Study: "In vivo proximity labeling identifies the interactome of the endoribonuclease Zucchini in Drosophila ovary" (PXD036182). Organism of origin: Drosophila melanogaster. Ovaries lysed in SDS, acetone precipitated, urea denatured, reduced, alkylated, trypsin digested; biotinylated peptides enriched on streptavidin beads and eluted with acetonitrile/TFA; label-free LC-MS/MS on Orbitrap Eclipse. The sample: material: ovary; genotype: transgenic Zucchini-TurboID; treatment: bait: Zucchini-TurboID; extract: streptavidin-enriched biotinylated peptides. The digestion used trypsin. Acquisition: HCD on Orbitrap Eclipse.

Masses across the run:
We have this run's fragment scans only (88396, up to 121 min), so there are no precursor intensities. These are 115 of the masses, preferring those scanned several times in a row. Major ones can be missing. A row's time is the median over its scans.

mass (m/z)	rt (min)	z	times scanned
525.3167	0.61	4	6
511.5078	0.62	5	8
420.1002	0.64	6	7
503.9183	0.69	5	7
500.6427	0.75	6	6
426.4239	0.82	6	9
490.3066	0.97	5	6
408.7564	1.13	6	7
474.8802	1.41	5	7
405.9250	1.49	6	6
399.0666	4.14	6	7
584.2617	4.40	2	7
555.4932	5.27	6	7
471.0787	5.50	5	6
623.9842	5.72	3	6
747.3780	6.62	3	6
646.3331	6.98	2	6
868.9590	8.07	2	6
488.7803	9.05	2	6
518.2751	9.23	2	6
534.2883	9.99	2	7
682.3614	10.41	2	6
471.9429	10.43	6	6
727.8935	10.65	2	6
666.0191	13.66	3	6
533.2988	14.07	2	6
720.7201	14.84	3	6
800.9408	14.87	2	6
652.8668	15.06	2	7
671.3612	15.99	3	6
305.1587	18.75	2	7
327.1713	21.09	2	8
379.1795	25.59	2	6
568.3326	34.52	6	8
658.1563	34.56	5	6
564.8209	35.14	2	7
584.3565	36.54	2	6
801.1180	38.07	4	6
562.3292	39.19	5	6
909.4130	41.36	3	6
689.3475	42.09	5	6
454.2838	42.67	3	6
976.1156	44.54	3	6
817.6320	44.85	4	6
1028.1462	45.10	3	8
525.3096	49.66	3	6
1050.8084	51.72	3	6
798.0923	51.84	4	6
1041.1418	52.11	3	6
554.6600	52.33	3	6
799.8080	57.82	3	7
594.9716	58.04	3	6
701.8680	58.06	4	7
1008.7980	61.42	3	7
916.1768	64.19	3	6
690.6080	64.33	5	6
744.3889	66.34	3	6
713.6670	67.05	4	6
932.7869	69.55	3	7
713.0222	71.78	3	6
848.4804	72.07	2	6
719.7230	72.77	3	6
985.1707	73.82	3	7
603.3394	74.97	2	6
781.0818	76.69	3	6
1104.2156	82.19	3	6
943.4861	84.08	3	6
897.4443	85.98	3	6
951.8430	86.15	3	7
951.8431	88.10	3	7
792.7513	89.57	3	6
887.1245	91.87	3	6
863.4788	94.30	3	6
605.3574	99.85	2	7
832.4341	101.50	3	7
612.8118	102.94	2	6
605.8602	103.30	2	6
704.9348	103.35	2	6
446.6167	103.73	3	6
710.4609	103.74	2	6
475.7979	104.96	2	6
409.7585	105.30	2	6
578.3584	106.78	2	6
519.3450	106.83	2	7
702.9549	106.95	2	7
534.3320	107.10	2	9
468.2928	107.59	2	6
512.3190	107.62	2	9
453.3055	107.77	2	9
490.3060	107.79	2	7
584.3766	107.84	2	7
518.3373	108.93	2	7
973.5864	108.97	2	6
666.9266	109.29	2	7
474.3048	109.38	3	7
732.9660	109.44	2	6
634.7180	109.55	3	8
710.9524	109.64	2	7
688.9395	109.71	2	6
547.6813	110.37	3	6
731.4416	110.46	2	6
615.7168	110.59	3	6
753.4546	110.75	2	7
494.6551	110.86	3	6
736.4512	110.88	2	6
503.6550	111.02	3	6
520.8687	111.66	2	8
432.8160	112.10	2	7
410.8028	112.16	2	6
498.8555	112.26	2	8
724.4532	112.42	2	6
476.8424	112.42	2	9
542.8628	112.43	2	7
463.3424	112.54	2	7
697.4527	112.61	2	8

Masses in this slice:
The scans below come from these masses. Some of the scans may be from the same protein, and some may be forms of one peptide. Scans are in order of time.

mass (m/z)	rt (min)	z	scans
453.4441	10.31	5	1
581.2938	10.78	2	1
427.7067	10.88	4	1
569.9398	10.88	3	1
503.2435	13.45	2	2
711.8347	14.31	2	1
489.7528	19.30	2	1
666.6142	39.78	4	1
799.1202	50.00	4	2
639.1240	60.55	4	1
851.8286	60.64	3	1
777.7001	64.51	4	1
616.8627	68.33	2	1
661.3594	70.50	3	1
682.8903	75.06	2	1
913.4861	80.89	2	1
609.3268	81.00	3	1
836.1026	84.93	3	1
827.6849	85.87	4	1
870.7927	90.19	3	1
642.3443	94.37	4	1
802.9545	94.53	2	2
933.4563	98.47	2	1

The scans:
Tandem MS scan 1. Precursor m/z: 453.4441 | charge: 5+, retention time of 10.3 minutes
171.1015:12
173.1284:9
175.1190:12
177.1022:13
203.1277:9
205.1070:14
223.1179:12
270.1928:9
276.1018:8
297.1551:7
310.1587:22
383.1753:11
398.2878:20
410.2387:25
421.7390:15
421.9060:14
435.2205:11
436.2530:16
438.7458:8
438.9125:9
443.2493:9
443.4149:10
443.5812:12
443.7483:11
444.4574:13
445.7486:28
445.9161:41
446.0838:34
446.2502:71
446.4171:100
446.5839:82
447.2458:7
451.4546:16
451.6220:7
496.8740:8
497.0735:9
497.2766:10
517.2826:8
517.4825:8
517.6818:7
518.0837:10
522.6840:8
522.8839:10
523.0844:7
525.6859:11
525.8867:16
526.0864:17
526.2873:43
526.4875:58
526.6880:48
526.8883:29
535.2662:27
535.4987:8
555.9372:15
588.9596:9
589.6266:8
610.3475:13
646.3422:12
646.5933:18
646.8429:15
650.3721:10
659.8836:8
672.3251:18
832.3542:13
Identified fragments: 175.1190 is y1, 270.1928 is b2, 398.2878 is b3, 535.2662 is y4, 555.9372 is y14 3+, 588.9596 is y15 3+, 610.3475 is b11 2+, 659.8836 is b12 2+, 672.3251 is y5, 832.3542 is y6
Rank 1: RLKTVSRTYGGVLC[Carbamidomethyl]HSC[Carbamidomethyl]LR - 0.90

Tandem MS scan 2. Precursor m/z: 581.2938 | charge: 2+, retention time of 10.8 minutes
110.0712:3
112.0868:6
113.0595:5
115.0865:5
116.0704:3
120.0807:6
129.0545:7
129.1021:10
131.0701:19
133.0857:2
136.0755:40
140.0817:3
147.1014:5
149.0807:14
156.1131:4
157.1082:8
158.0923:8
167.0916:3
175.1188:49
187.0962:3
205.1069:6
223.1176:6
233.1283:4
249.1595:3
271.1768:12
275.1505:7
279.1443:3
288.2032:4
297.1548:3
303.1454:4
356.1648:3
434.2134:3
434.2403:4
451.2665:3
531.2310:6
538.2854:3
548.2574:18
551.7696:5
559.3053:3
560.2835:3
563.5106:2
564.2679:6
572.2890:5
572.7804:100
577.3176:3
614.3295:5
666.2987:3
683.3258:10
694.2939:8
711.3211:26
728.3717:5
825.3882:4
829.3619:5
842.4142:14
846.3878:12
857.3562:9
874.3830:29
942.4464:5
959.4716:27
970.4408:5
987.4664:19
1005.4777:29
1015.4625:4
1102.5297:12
Identified fragments: 112.0868 is immonium R-NH3, 136.0755 is immonium Y, 157.1082 is y1-H2O, 158.0923 is y1-NH3, 175.1188 is y1, 271.1768 is y2-NH3, 288.2032 is y2, 303.1454 is b2-NH3, 356.1648 is b5 2+, 434.2134 is b3, 434.2403 is y3-NH3, 451.2665 is y3, 531.2310 is b4-NH3, 548.2574 is b4, 572.2890 is p-H2O 2+, 572.7804 is p-NH3 2+, 614.3295 is y4, 683.3258 is a5, 694.2939 is b5-NH3, 711.3211 is b5, 728.3717 is y5, 825.3882 is y6-NH3, 842.4142 is y6, 846.3878 is a6, 857.3562 is b6-NH3, 874.3830 is b6, 959.4716 is a7, 970.4408 is b7-NH3, 987.4664 is b7, 1005.4777 is y7
Rank 1: RYNNYYLR - 0.99

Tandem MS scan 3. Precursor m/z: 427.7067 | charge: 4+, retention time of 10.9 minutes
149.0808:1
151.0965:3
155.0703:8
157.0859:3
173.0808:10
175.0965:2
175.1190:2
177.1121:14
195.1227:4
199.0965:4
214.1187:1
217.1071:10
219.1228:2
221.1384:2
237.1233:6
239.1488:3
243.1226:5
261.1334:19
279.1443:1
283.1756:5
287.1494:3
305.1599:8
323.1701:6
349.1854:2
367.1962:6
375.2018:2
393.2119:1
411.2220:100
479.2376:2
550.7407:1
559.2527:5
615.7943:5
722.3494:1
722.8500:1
Identified fragments: 175.1190 is y1, 237.1233 is a2, 367.1962 is y5 2+, 479.2376 is y7 2+, 550.7407 is y8-NH3 2+, 559.2527 is y8 2+, 615.7943 is y9 2+, 722.3494 is y12 2+, 722.8500 is y12 2+ isotope
Rank 1: TYGGVLC[Carbamidomethyl]HSC[Carbamidomethyl]LRER - 0.90

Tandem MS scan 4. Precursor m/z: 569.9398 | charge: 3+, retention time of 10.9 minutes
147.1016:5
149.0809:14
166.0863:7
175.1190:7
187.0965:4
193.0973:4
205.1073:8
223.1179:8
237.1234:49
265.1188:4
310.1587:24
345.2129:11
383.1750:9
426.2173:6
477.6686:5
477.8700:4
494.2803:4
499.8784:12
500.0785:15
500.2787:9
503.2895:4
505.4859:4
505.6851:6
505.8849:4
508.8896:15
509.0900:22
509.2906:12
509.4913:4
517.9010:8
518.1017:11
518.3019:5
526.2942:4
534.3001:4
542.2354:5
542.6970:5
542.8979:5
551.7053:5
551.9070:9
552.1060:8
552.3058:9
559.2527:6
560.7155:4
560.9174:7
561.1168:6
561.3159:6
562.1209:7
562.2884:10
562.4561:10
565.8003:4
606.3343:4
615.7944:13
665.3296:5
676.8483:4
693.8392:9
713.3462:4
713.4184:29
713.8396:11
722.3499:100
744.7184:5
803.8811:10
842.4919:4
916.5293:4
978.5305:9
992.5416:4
Same neutral mass as scan 3, in a different charge state and at about the same time. Shared peaks include scan 3's y1, y8 2+, y9 2+ and y12 2+.
Identified fragments: 175.1190 is y1, 237.1234 is a2, 265.1188 is b2, 559.2527 is y8 2+, 615.7944 is y9 2+, 665.3296 is y10 2+, 693.8392 is y11 2+, 713.3462 is y12-H2O 2+, 713.8396 is y12-NH3 2+, 722.3499 is y12 2+, 803.8811 is y13 2+
Rank 1: TYGGVLC[Carbamidomethyl]HSC[Carbamidomethyl]LRER - 0.99

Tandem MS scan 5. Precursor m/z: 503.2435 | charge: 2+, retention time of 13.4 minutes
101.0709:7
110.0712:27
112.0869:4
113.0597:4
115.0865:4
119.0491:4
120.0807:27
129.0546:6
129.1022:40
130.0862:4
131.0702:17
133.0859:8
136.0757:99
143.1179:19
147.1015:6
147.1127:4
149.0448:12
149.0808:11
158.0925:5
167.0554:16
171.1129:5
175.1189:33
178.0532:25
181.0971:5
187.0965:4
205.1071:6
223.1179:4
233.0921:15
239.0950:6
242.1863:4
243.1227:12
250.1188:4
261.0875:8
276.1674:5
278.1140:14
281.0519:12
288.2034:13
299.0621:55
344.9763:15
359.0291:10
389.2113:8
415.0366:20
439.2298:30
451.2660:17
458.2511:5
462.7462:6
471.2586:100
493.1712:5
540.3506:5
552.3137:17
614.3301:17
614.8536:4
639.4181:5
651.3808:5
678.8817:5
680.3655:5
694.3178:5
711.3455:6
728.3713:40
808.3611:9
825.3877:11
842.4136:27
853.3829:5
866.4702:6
Relative to scan 2, the neutral mass is about 156.10 Da lighter. Shared peaks include that scan's y1, y2, y3, y4, y5 and y6. Shifted by that mass: scan 2's b3 to 278.1140 (b2 here).
Identified fragments: 112.0869 is immonium R-NH3, 136.0757 is immonium Y, 158.0925 is y1-NH3, 175.1189 is y1, 250.1188 is a2, 261.0875 is b2-NH3, 278.1140 is b2, 288.2034 is y2, 451.2660 is y3, 614.3301 is y4, 711.3455 is y5-NH3, 728.3713 is y5, 825.3877 is y6-NH3, 842.4136 is y6
Rank 1: YNNYYLR - 0.99
Another precursor seems to contribute: GLIKQVVQHHSQVIYTR (4+), giving 171.1129 is b2, 276.1674 is y2, 439.2298 is y3, 540.3506 is b5, 552.3137 is y4, 639.4181 is b6, 651.3808 is y5, 866.4702 is y7

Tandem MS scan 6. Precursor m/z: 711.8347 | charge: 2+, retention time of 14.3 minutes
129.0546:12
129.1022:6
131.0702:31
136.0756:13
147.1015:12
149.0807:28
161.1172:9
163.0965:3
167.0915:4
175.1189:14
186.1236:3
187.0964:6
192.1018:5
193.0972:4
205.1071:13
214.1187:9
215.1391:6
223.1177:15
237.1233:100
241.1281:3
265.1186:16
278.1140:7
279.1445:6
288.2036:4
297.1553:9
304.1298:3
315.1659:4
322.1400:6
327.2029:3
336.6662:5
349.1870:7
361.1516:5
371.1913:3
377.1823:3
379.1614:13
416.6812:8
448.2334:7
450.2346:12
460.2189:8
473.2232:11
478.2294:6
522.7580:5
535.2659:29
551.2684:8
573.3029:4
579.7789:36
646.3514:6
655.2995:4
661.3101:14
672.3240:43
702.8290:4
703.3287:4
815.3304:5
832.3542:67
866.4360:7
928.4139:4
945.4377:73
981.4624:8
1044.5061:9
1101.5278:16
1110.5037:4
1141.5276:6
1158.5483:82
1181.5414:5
Relative to scan 4, the neutral mass is about 285.14 Da lighter. The peaks in common include that scan's b2 and y1. Moved by the same mass, divided by the ion's charge: that scan's y8 2+ to 416.6812 (y6 2+ here), y9 2+ to 473.2232 (y7 2+ here), y10 2+ to 522.7580 (y8 2+ here), y11 2+ to 551.2684 (y9 2+ here), y12 2+ to 579.7789 (y10 2+ here).
Identified fragments: 136.0756 is immonium Y, 175.1189 is y1, 214.1187 is internal-GGV, 237.1233 is a2, 265.1186 is b2, 278.1140 is internal-YGG, 288.2036 is y2, 304.1298 is b3-H2O, 322.1400 is b3, 327.2029 is internal-GGVL, 361.1516 is b4-H2O, 377.1823 is internal-YGGV, 379.1614 is b4, 416.6812 is y6 2+, 448.2334 is y3, 450.2346 is a5, 460.2189 is b5-H2O, 473.2232 is y7 2+, 478.2294 is b5, 522.7580 is y8 2+, 535.2659 is y4, 551.2684 is y9 2+, 573.3029 is b6-H2O, 579.7789 is y10 2+, 655.2995 is y5-NH3, 661.3101 is y11 2+, 672.3240 is y5, 702.8290 is p-H2O 2+, 703.3287 is p-H2O 2+ isotope, 815.3304 is y6-NH3, 832.3542 is y6, 928.4139 is y7-NH3, 945.4377 is y7, 1044.5061 is y8, 1101.5278 is y9, 1141.5276 is y10-NH3, 1158.5483 is y10
Rank 1: TYGGVLC[Carbamidomethyl]HSC[Carbamidomethyl]LR - 0.99

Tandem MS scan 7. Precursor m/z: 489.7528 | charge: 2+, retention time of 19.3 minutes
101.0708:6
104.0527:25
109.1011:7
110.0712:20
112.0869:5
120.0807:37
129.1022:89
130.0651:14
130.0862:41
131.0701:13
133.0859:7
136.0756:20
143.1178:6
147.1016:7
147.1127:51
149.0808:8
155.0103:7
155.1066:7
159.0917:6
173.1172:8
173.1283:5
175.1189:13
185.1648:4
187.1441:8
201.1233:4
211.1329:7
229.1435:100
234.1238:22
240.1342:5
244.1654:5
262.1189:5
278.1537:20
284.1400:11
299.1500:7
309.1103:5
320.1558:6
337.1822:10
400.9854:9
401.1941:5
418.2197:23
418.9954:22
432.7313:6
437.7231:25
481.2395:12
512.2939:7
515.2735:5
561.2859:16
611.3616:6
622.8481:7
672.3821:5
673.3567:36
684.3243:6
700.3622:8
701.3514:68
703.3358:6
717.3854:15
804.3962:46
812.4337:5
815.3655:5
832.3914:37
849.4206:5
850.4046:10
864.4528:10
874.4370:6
Identified fragments: 104.0527 is immonium M, 112.0869 is immonium R-NH3, 120.0807 is immonium F, 129.1022 is y1-H2O, 130.0862 is y1-NH3, 147.1127 is y1, 159.0917 is immonium W, 234.1238 is a2, 262.1189 is b2, 278.1537 is y2, 284.1400 is internal-PW, 401.1941 is b3-NH3, 418.2197 is b3, 432.7313 is y6 2+, 481.2395 is p-NH3 2+, 515.2735 is b4, 561.2859 is y4, 673.3567 is a5, 684.3243 is b5-NH3, 700.3622 is y5-NH3, 701.3514 is b5, 717.3854 is y5, 804.3962 is a6, 815.3655 is b6-NH3, 832.3914 is b6, 864.4528 is y6
Rank 1: NFRPWMK - 0.99

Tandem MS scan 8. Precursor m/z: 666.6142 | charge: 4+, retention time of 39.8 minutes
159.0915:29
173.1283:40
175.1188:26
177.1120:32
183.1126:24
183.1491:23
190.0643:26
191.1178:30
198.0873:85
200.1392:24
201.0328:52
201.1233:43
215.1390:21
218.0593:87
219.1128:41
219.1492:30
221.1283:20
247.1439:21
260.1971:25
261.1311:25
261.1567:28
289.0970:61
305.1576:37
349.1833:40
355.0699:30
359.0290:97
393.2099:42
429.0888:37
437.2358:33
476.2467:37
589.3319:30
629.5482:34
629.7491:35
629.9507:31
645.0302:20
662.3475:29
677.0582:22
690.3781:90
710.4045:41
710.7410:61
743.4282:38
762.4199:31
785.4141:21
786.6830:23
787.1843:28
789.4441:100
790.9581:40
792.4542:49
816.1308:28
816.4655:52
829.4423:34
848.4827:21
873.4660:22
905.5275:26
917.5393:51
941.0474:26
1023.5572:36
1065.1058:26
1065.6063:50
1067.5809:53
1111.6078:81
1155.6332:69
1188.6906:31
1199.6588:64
Identified fragments: 190.0643 is a2, 218.0593 is b2, 261.1567 is y2, 289.0970 is b3, 476.2467 is y4, 589.3319 is y5, 690.3781 is y6, 710.4045 is y20 3+, 710.7410 is y20 3+ isotope, 743.4282 is y21 3+, 789.4441 is y7, 790.9581 is y15 2+, 792.4542 is y22 3+, 816.1308 is y23 3+, 816.4655 is y23 3+ isotope, 905.5275 is y17 2+, 917.5393 is y8, 941.0474 is y18 2+, 1065.1058 is y20 2+, 1065.6063 is y20 2+ isotope, 1188.6906 is y11
Rank 1: GC[Carbamidomethyl]AFVTFATKHAAISAIKVTLSQNK - 0.99

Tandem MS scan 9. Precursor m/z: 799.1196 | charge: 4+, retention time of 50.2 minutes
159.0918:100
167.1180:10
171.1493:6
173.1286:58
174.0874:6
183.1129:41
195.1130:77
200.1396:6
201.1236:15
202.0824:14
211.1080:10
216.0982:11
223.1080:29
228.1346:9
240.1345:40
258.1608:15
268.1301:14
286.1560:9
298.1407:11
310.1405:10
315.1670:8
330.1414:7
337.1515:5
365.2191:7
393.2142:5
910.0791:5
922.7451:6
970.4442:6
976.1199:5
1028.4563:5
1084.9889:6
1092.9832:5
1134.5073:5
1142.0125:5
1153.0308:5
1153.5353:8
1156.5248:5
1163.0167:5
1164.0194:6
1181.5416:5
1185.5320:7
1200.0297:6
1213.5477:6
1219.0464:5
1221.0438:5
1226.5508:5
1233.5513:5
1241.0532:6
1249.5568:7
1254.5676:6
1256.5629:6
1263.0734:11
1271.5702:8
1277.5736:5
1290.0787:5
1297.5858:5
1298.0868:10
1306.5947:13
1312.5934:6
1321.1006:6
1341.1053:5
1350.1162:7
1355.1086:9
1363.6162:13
Identified fragments: none
Rank 1: no confident match

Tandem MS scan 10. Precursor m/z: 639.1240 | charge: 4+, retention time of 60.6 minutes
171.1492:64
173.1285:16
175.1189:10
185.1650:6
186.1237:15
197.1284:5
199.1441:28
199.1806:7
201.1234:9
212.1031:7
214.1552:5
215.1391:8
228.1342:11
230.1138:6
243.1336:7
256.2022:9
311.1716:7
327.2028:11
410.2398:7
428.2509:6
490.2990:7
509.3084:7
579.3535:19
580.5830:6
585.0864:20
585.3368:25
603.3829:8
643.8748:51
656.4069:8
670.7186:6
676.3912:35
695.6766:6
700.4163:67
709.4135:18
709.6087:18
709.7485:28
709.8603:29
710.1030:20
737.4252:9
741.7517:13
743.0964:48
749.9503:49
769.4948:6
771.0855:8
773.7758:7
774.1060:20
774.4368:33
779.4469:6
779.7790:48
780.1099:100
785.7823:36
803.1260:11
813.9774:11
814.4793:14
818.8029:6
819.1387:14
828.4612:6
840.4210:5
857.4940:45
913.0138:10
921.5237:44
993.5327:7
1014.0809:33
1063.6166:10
Identified fragments: 171.1492 is a2, 173.1285 is internal-TV-CO, 175.1189 is y1, 186.1237 is y3-H2O 2+, 197.1284 is internal-IT-H2O, 199.1441 is b2, 201.1234 is internal-TV, 212.1031 is internal-QT-H2O, 215.1391 is internal-IT, 228.1342 is internal-VQ, 230.1138 is internal-QT, 243.1336 is internal-IE, 327.2028 is b3, 410.2398 is b4-H2O, 428.2509 is b4, 490.2990 is y4, 509.3084 is b5-H2O, 579.3535 is y10 2+, 603.3829 is y5, 643.8748 is y11 2+, 676.3912 is y18 3+, 700.4163 is y12 2+, 709.4135 is y19 3+, 709.7485 is y19 3+ isotope, 743.0964 is y20 3+, 749.9503 is y13 2+, 785.7823 is y21 3+, 813.9774 is y14 2+, 814.4793 is y14 2+ isotope, 818.8029 is y22 3+, 819.1387 is y22 3+ isotope, 857.4940 is y15 2+, 913.0138 is y16-NH3 2+, 921.5237 is y16 2+, 1014.0809 is y18 2+, 1063.6166 is y19 2+
Rank 1: VVQTVGKQSQVIEAVREVITLTR - 0.99

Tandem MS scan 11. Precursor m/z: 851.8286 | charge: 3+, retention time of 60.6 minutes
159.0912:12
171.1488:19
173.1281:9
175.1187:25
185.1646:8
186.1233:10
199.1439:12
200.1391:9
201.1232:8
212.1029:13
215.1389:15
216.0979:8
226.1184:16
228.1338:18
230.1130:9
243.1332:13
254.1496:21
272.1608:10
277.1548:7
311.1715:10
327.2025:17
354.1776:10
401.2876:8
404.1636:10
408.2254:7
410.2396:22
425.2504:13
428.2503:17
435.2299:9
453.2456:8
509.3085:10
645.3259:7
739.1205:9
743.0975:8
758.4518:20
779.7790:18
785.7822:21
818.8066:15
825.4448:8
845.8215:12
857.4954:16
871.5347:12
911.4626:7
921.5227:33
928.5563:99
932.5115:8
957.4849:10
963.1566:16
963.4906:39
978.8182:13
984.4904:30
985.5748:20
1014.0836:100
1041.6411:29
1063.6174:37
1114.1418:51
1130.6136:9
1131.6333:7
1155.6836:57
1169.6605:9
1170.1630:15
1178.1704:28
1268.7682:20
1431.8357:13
The same neutral mass as scan 10, at another charge and at about the same time. Shared peaks include that scan's y1, y15 2+, y16 2+, y18 2+, y19 2+, y20 3+, y21 3+ and y22 3+.
Identified fragments: 171.1488 is a2, 175.1187 is y1, 186.1233 is y3-H2O 2+, 199.1439 is b2, 327.2025 is b3, 410.2396 is b4-H2O, 428.2503 is b4, 509.3085 is b5-H2O, 743.0975 is y20 3+, 785.7822 is y21 3+, 818.8066 is y22 3+, 845.8215 is p-H2O 3+, 857.4954 is y15 2+, 921.5227 is y16 2+, 985.5748 is y17 2+, 1014.0836 is y18 2+, 1063.6174 is y19 2+, 1114.1418 is y20 2+, 1169.6605 is y21-NH3 2+, 1170.1630 is y21-NH3 2+ isotope, 1178.1704 is y21 2+
Rank 1: VVQTVGKQSQVIEAVREVITLTR - 0.90

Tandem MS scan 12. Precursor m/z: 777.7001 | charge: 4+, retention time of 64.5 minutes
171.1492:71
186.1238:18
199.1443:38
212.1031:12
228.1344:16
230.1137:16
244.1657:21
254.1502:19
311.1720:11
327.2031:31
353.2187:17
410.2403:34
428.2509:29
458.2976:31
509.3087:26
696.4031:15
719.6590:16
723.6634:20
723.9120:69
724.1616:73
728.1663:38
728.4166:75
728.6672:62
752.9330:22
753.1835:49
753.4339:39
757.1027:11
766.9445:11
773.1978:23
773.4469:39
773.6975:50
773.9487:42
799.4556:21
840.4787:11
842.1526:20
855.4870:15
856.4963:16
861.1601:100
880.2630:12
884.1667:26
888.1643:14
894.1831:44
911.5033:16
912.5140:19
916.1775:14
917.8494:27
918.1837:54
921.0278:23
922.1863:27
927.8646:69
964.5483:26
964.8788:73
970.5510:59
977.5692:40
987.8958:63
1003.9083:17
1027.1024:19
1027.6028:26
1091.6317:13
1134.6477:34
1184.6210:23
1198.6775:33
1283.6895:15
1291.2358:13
Against scan 10, this peptide measures about 554.30 Da heavier. The peaks in common include that scan's b2, b3 and b4. Moved by the same mass, divided by the ion's charge: scan 10's y11 2+ to 921.0278 (y16 2+ here), y12 2+ to 977.5692 (y17 2+ here), y13 2+ to 1027.1024 (y18 2+ here), y15 2+ to 1134.6477 (y20 2+ here), y16 2+ to 1198.6775 (y21 2+ here).
Identified fragments: 171.1492 is a2, 186.1238 is internal-GK, 199.1443 is b2, 212.1031 is internal-QT-H2O, 228.1344 is internal-VQ, 230.1137 is internal-QT, 327.2031 is b3, 410.2403 is b4-H2O, 428.2509 is b4, 458.2976 is y4, 509.3087 is b5-H2O, 728.1663 is y26 4+, 728.4166 is y26 4+ isotope, 728.6672 is y26 4+ 2nd isotope, 752.9330 is y27 4+, 753.1835 is y27 4+ isotope, 753.4339 is y27 4+ 2nd isotope, 773.1978 is p-H2O 4+, 773.4469 is p-NH3 4+, 773.6975 is p-NH3 4+ isotope, 773.9487 is p-NH3 4+ 2nd isotope, 799.4556 is y21 3+, 842.1526 is y22 3+, 861.1601 is y23 3+, 884.1667 is b24 3+, 894.1831 is y24 3+, 912.5140 is y16-NH3 2+, 917.8494 is b25 3+, 918.1837 is b25 3+ isotope, 921.0278 is y16 2+, 927.8646 is y25 3+, 970.5510 is y26 3+, 977.5692 is y17 2+, 987.8958 is b27 3+, 1027.1024 is y18 2+, 1027.6028 is y18 2+ isotope, 1134.6477 is y20 2+, 1198.6775 is y21 2+, 1291.2358 is y23 2+
Rank 1: VVQTVGKQSQVIEAVREVITLTRDTPIK - 0.99

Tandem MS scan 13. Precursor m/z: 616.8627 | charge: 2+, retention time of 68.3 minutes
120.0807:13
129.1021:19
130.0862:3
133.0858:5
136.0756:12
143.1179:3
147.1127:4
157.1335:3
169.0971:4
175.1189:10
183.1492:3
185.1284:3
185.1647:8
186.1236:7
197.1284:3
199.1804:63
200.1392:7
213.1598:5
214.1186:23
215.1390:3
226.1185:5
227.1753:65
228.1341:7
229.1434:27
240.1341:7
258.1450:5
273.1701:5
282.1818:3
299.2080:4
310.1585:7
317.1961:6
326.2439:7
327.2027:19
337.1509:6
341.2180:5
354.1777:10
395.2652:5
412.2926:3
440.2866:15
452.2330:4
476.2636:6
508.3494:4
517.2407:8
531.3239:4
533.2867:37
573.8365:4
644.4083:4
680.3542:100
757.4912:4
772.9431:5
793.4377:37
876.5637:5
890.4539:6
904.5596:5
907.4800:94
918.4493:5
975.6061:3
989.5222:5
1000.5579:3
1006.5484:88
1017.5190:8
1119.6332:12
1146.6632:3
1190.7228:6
Identified fragments: 120.0807 is immonium F, 175.1189 is y1, 185.1647 is internal-LV-CO, 186.1236 is internal-VN-CO, 199.1804 is a2, 200.1392 is internal-NI-CO, 213.1598 is internal-LV, 214.1186 is internal-VN, 227.1753 is b2, 228.1341 is internal-NI, 326.2439 is b3, 327.2027 is internal-LVN, 412.2926 is a4, 440.2866 is b4, 476.2636 is y4, 533.2867 is y5, 680.3542 is y6, 793.4377 is y7, 890.4539 is y8-NH3, 907.4800 is y8, 989.5222 is y9-NH3, 1006.5484 is y9, 1119.6332 is y10
Rank 1: ILVNIFGGIMR - 0.99

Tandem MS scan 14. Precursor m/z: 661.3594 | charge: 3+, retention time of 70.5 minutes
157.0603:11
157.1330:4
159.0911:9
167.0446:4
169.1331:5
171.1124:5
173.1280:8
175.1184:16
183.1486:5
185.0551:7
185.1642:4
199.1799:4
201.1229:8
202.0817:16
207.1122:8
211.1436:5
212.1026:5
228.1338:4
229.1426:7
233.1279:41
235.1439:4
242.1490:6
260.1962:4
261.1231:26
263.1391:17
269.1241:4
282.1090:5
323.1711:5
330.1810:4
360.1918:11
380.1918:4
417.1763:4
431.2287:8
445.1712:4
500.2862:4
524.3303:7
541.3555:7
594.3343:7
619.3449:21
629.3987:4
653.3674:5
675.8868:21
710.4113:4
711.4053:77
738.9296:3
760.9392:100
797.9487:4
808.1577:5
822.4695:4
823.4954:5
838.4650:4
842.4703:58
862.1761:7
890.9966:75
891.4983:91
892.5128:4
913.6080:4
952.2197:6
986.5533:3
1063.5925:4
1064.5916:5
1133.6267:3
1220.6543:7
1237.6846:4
Identified fragments: 159.0911 is immonium W, 171.1124 is internal-VA, 173.1280 is internal-IS-CO, 175.1184 is y1, 183.1486 is internal-LP-CO, 185.0551 is b2-NH3, 201.1229 is internal-IS, 202.0817 is b2, 211.1436 is internal-LP, 212.1026 is internal-NP, 233.1279 is internal-PY-CO, 235.1439 is internal-YV-CO, 261.1231 is internal-PY, 263.1391 is internal-YV, 282.1090 is b3-NH3, 360.1918 is internal-PYV, 431.2287 is internal-PYVA, 445.1712 is b4-NH3, 524.3303 is y4-NH3, 541.3555 is y4, 594.3343 is y14 3+, 619.3449 is y9 2+, 675.8868 is y10 2+, 711.4053 is y11 2+, 760.9392 is y12 2+, 823.4954 is y6-NH3, 842.4703 is y13 2+, 890.9966 is y14 2+, 891.4983 is y14 2+ isotope, 986.5533 is y7-NH3, 1133.6267 is y8-NH3, 1220.6543 is y9-NH3, 1237.6846 is y9
Rank 1: SNPYVAISFYWLPLRR - 0.99

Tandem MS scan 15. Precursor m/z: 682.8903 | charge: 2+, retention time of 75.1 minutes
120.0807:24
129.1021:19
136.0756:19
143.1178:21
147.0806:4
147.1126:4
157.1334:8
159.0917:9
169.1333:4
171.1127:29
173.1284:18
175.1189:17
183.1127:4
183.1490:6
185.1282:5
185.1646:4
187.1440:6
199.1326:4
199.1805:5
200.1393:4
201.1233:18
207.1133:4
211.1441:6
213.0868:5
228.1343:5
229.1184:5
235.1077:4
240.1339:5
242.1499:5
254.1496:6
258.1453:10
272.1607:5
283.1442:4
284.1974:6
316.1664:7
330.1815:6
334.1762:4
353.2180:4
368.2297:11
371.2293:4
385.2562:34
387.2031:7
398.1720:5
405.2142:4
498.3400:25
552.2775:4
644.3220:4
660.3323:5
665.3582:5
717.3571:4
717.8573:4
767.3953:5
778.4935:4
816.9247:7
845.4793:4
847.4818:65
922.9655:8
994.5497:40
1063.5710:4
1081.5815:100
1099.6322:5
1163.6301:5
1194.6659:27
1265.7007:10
Identified fragments: 120.0807 is immonium F, 136.0756 is immonium Y, 143.1178 is a2, 157.1334 is internal-AI-CO, 159.0917 is immonium W, 171.1127 is b2, 173.1284 is internal-IS-CO, 175.1189 is y1, 183.1127 is internal-IS-H2O, 183.1490 is internal-LP-CO, 185.1282 is internal-AI, 201.1233 is internal-IS, 207.1133 is internal-SF-CO, 211.1441 is internal-LP, 235.1077 is internal-SF, 254.1496 is internal-AIS-H2O, 272.1607 is internal-AIS, 284.1974 is b3, 353.2180 is b4-H2O, 368.2297 is y3-NH3, 371.2293 is b4, 385.2562 is y3, 398.1720 is internal-SFY, 498.3400 is y4, 847.4818 is y6, 994.5497 is y7, 1063.5710 is y8-H2O, 1081.5815 is y8, 1194.6659 is y9, 1265.7007 is y10
Rank 1: VAISFYWLPLR - 0.99

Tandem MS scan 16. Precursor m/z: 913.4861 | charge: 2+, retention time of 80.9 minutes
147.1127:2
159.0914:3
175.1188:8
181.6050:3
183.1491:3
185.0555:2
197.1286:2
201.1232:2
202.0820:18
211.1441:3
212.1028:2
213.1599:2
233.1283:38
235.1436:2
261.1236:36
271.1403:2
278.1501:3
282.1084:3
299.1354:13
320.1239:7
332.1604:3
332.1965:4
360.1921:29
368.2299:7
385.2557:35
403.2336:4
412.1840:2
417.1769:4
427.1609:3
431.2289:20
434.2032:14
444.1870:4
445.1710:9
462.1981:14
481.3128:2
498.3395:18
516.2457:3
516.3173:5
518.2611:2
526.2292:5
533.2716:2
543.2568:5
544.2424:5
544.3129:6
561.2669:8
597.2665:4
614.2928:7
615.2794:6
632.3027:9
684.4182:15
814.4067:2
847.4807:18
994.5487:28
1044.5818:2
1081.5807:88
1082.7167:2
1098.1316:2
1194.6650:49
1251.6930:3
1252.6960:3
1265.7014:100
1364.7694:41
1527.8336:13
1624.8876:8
Against scan 14, this peptide measures about 156.10 Da lighter. The peaks in common include scan 14's b2 and y1. Moved by the same mass: that scan's y4 to 385.2557 (y3 here), y9 to 1081.5807 (y8 here).
Identified fragments: 159.0914 is immonium W, 175.1188 is y1, 183.1491 is internal-LP-CO, 185.0555 is b2-NH3, 201.1232 is internal-IS, 202.0820 is b2, 211.1441 is internal-LP, 212.1028 is internal-NP, 233.1283 is internal-PY-CO, 261.1236 is internal-PY, 271.1403 is a3, 282.1084 is b3-NH3, 299.1354 is b3, 360.1921 is internal-PYV, 368.2299 is y3-NH3, 385.2557 is y3, 431.2289 is internal-PYVA, 434.2032 is a4, 444.1870 is b4-H2O, 445.1710 is b4-NH3, 462.1981 is b4, 481.3128 is y4-NH3, 498.3395 is y4, 533.2716 is a5, 543.2568 is b5-H2O, 544.2424 is b5-NH3, 544.3129 is internal-PYVAI, 561.2669 is b5, 614.2928 is b6-H2O, 615.2794 is b6-NH3, 632.3027 is b6, 684.4182 is y5, 814.4067 is b8-H2O, 847.4807 is y6, 994.5487 is y7, 1081.5807 is y8, 1194.6650 is y9, 1265.7014 is y10, 1364.7694 is y11, 1527.8336 is y12, 1624.8876 is y13
Rank 1: SNPYVAISFYWLPLR - 0.99

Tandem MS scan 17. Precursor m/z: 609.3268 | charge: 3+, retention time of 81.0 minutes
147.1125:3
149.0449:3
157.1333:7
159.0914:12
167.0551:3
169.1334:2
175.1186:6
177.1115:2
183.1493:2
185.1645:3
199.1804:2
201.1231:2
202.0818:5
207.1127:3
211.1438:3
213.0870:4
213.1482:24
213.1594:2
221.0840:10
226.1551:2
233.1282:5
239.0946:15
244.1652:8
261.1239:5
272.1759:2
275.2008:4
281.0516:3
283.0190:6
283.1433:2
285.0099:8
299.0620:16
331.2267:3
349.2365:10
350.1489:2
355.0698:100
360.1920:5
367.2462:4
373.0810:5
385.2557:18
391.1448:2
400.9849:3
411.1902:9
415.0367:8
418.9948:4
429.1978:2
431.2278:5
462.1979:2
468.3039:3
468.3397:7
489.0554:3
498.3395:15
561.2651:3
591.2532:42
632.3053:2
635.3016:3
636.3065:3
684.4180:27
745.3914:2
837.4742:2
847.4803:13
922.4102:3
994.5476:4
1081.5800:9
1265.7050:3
The same neutral mass as scan 16, in a different charge state and at about the same time. The peaks in common include that scan's y1, y3, y4, y5, y6, y7, y8 and y10.
Identified fragments: 159.0914 is immonium W, 175.1186 is y1, 202.0818 is b2, 360.1920 is internal-PYV, 367.2462 is y3-H2O, 385.2557 is y3, 431.2278 is internal-PYVA, 462.1979 is b4, 498.3395 is y4, 561.2651 is b5, 632.3053 is b6, 684.4180 is y5, 745.3914 is b7, 847.4803 is y6, 994.5476 is y7, 1081.5800 is y8, 1265.7050 is y10
Rank 1: SNPYVAISFYWLPLR - 0.99

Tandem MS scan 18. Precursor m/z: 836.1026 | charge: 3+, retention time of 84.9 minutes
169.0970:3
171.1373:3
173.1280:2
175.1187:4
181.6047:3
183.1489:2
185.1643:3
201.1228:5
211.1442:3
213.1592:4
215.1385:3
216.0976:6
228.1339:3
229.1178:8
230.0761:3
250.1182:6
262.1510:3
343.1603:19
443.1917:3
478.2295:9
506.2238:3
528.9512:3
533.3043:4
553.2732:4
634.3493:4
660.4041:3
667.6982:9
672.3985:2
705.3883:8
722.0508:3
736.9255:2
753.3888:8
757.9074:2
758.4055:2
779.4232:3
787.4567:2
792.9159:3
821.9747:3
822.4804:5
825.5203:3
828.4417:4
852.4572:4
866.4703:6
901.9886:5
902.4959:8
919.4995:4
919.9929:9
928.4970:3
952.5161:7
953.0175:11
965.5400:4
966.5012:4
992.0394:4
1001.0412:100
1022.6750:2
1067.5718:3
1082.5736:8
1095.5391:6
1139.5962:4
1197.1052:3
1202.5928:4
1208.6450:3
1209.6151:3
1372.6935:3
Identified fragments: 175.1187 is y1, 201.1228 is a2, 215.1385 is internal-LT, 229.1178 is b2, 230.0761 is internal-DN, 262.1510 is y2, 343.1603 is b3, 478.2295 is a4, 506.2238 is b4, 660.4041 is y6, 672.3985 is y12 2+, 722.0508 is y19 3+, 736.9255 is y13 2+, 821.9747 is y15 2+, 822.4804 is y15 2+ isotope, 901.9886 is y16 2+, 902.4959 is y16 2+ isotope, 952.5161 is y17 2+, 953.0175 is y17 2+ isotope, 992.0394 is y18-H2O 2+, 1001.0412 is y18 2+, 1082.5736 is y19 2+, 1139.5962 is y20 2+, 1197.1052 is y21 2+
Rank 1: LDNYPTC[Carbamidomethyl]AVEALTRLETLIASR - 0.99

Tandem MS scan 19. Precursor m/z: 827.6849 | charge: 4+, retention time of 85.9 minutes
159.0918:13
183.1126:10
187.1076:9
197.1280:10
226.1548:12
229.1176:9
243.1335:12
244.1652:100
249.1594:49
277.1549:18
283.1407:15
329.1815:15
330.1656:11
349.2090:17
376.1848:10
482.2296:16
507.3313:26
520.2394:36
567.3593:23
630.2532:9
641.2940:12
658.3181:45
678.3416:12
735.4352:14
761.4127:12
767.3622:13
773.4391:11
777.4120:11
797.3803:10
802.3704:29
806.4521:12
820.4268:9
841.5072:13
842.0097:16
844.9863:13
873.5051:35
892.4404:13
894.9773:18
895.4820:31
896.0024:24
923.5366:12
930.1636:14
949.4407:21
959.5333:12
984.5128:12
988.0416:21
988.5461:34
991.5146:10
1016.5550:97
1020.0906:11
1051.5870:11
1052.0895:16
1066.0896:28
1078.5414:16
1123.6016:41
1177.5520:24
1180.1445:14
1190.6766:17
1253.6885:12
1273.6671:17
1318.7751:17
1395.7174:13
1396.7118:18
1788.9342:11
Identified fragments: 226.1548 is y2-H2O, 229.1176 is internal-LD, 244.1652 is y2, 249.1594 is a2, 277.1549 is b2, 283.1407 is internal-PAN, 376.1848 is internal-FLD, 520.2394 is b5, 658.3181 is internal-PANFLD, 773.4391 is y7, 802.3704 is b8, 844.9863 is y16 2+, 930.1636 is y28 3+, 949.4407 is b9, 959.5333 is y19 2+, 988.0416 is y20 2+, 988.5461 is y20 2+ isotope, 1016.5550 is y21 2+, 1066.0896 is y22 2+, 1123.6016 is y23 2+, 1177.5520 is b11, 1180.1445 is y24 2+, 1190.6766 is y11, 1253.6885 is y25 2+, 1318.7751 is y12
Rank 1: LYGGEPANFLDVGGGATAEAVKAAFKIITSDPK - 0.90

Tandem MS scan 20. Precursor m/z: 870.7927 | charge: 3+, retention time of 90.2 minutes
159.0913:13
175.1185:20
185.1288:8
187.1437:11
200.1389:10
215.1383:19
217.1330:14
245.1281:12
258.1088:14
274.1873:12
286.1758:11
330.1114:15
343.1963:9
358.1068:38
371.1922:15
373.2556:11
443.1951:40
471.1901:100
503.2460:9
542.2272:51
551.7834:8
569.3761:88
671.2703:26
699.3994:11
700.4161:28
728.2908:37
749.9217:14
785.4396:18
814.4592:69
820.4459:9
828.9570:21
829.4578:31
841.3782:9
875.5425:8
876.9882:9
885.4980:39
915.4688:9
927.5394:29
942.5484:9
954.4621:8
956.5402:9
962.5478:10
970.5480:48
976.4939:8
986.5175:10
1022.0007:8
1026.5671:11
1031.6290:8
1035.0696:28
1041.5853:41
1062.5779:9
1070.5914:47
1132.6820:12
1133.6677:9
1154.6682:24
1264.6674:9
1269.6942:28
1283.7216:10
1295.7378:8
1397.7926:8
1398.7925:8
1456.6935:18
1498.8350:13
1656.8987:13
Identified fragments: 175.1185 is y1, 185.1288 is internal-IA, 258.1088 is internal-AEG, 274.1873 is y2, 330.1114 is a3, 358.1068 is b3, 371.1922 is internal-IAEG, 373.2556 is y3, 443.1951 is a4, 471.1901 is b4, 542.2272 is b5, 569.3761 is y5, 671.2703 is b6, 699.3994 is y12 2+, 700.4161 is y6, 728.2908 is b7, 749.9217 is y13 2+, 785.4396 is y14 2+, 814.4592 is y7, 820.4459 is y15-NH3 2+, 828.9570 is y15 2+, 829.4578 is y15 2+ isotope, 841.3782 is b8, 876.9882 is y16-NH3 2+, 885.4980 is y16 2+, 927.5394 is y8, 954.4621 is b9, 970.5480 is y18 2+, 1026.5671 is y19-NH3 2+, 1035.0696 is y19 2+, 1041.5853 is y9, 1070.5914 is y20 2+, 1154.6682 is y10, 1269.6942 is y11, 1397.7926 is y12, 1398.7925 is y12 isotope, 1456.6935 is b14, 1498.8350 is y13, 1656.8987 is y15
Rank 1: C[Pyro-carbamidomethyl]DVIAEGIISATKDLNLNMPVVVR - 0.70

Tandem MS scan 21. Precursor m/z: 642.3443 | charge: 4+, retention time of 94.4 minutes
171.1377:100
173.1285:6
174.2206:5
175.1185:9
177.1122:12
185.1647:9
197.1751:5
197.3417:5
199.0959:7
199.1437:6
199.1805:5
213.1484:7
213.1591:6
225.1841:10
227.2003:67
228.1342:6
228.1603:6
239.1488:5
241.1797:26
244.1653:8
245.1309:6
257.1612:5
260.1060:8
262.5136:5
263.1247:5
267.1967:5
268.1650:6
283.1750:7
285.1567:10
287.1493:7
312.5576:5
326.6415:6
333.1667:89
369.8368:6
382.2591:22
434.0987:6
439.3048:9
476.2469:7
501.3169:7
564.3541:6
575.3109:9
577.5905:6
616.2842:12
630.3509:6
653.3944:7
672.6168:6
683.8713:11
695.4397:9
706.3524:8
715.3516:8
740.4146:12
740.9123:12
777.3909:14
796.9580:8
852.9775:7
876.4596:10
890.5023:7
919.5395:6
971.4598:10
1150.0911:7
Identified fragments: 244.1653 is y2, 501.3169 is y4, 616.2842 is b5, 630.3509 is y5, 683.8713 is y11 2+, 715.3516 is b6, 740.4146 is y12 2+, 740.9123 is y12 2+ isotope, 796.9580 is y13 2+, 890.5023 is y7
Rank 1: NKQNMVMQIISEFIFLERTPK - 0.90

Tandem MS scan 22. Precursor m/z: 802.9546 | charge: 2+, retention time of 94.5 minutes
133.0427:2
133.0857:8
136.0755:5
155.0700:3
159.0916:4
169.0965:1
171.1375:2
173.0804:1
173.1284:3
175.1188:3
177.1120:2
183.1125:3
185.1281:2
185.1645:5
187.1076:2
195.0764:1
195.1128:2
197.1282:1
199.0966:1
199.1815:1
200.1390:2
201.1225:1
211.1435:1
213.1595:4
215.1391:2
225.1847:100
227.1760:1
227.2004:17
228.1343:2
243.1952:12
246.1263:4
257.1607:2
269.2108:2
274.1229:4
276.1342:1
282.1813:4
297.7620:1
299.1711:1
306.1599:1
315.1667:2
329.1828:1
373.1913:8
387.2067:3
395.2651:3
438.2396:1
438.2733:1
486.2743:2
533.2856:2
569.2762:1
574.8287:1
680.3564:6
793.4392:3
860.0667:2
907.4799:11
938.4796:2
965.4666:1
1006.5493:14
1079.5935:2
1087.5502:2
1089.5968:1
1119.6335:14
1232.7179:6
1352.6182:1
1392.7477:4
Against scan 13, this peptide measures about 372.18 Da heavier. Recurring here: that scan's y1, y5, y6, y7, y8, y9 and y10.
Identified fragments: 133.0427 is immonium C(cam), 175.1188 is y1, 185.1645 is a2, 213.1595 is b2, 228.1343 is internal-GGI, 306.1599 is y2, 373.1913 is b3, 387.2067 is internal-LC[Carbamidomethyl]I, 486.2743 is b4, 533.2856 is y5, 680.3564 is y6, 793.4392 is y7, 907.4799 is y8, 1006.5493 is y9, 1119.6335 is y10, 1232.7179 is y11, 1392.7477 is y12
Rank 1: VLC[Carbamidomethyl]ILVNIFGGIMR - 0.99

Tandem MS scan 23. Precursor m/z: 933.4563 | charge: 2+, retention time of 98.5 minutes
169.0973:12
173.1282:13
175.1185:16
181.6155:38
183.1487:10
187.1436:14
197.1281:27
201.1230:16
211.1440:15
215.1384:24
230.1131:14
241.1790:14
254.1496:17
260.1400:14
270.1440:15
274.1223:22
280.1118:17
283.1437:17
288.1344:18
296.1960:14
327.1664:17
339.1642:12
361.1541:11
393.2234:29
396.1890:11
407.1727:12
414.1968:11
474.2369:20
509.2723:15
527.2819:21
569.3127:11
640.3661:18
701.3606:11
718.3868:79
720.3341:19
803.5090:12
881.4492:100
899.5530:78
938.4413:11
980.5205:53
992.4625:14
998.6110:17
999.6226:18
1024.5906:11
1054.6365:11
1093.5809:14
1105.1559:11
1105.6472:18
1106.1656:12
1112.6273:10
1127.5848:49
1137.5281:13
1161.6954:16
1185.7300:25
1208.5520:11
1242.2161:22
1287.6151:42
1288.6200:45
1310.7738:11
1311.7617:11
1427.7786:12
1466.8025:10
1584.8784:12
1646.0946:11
Identified fragments: none
Rank 1: no peptide assigned

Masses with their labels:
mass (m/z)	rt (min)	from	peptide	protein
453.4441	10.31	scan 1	RLKTVSRTYGGVLC[Carbamidomethyl]HSC[Carbamidomethyl]LR	RpL34b
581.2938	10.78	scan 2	RYNNYYLR	yps
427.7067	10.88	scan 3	TYGGVLC[Carbamidomethyl]HSC[Carbamidomethyl]LRER	RpL34b
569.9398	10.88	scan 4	TYGGVLC[Carbamidomethyl]HSC[Carbamidomethyl]LRER	RpL34b
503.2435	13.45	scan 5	YNNYYLR	yps
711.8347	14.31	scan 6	TYGGVLC[Carbamidomethyl]HSC[Carbamidomethyl]LR	RpL34b
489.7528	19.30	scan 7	NFRPWMK	yps
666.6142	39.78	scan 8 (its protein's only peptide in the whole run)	GC[Carbamidomethyl]AFVTFATKHAAISAIKVTLSQNK	aret-RB (rests on one peptide)
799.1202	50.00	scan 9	no label	-
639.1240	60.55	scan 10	VVQTVGKQSQVIEAVREVITLTR	HnRNP-K
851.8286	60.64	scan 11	VVQTVGKQSQVIEAVREVITLTR	HnRNP-K
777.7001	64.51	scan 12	VVQTVGKQSQVIEAVREVITLTRDTPIK	HnRNP-K
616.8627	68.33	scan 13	ILVNIFGGIMR	ScsbetaA
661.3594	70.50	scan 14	SNPYVAISFYWLPLRR	sgll
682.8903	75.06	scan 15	VAISFYWLPLR	sgll
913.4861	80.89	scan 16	SNPYVAISFYWLPLR	sgll
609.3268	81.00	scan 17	SNPYVAISFYWLPLR	sgll
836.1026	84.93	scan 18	LDNYPTC[Carbamidomethyl]AVEALTRLETLIASR	IntS15
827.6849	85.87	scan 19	LYGGEPANFLDVGGGATAEAVKAAFKIITSDPK	ScsbetaA
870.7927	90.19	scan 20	C[Pyro-carbamidomethyl]DVIAEGIISATKDLNLNMPVVVR (uncertain)	ScsbetaA, if the peptide is right
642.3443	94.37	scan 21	NKQNMVMQIISEFIFLERTPK	IntS15
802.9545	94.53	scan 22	VLC[Carbamidomethyl]ILVNIFGGIMR	ScsbetaA
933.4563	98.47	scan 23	no label	-

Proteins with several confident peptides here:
- Scans 1, 3, 4 and 6: 3 peptides of Large ribosomal subunit protein eL34 (RpL34b, Q9VHE5). These scans cover residues 68-88 of its 168 residues.
- Scans 2, 5 and 7: 3 peptides of Y-box protein (yps, O46173). These scans cover residues 148-154 and 231-238 of its 359 residues.
- Scans 10, 11 and 12: 2 peptides of Bancal protein (HnRNP-K, Q7KHL0). These scans cover residues 143-170 of its 508 residues.
- Scans 13, 19 and 22: 3 peptides of Succinate--CoA ligase [ADP-forming] subunit beta, mitochondrial (ScsbetaA, Q95U38). These scans cover residues 323-369 of its 503 residues. Scan 20 may belong here too.
- Scans 14, 15, 16 and 17: 3 peptides of pyridoxal 5'-phosphate synthase (sgll, Q9VHZ5). These scans cover residues 108-123 of its 246 residues.
- Scans 18 and 21: 2 peptides of Integrator complex subunit 15 (IntS15, Q9VPF9). These scans cover residues 19-61 of its 373 residues.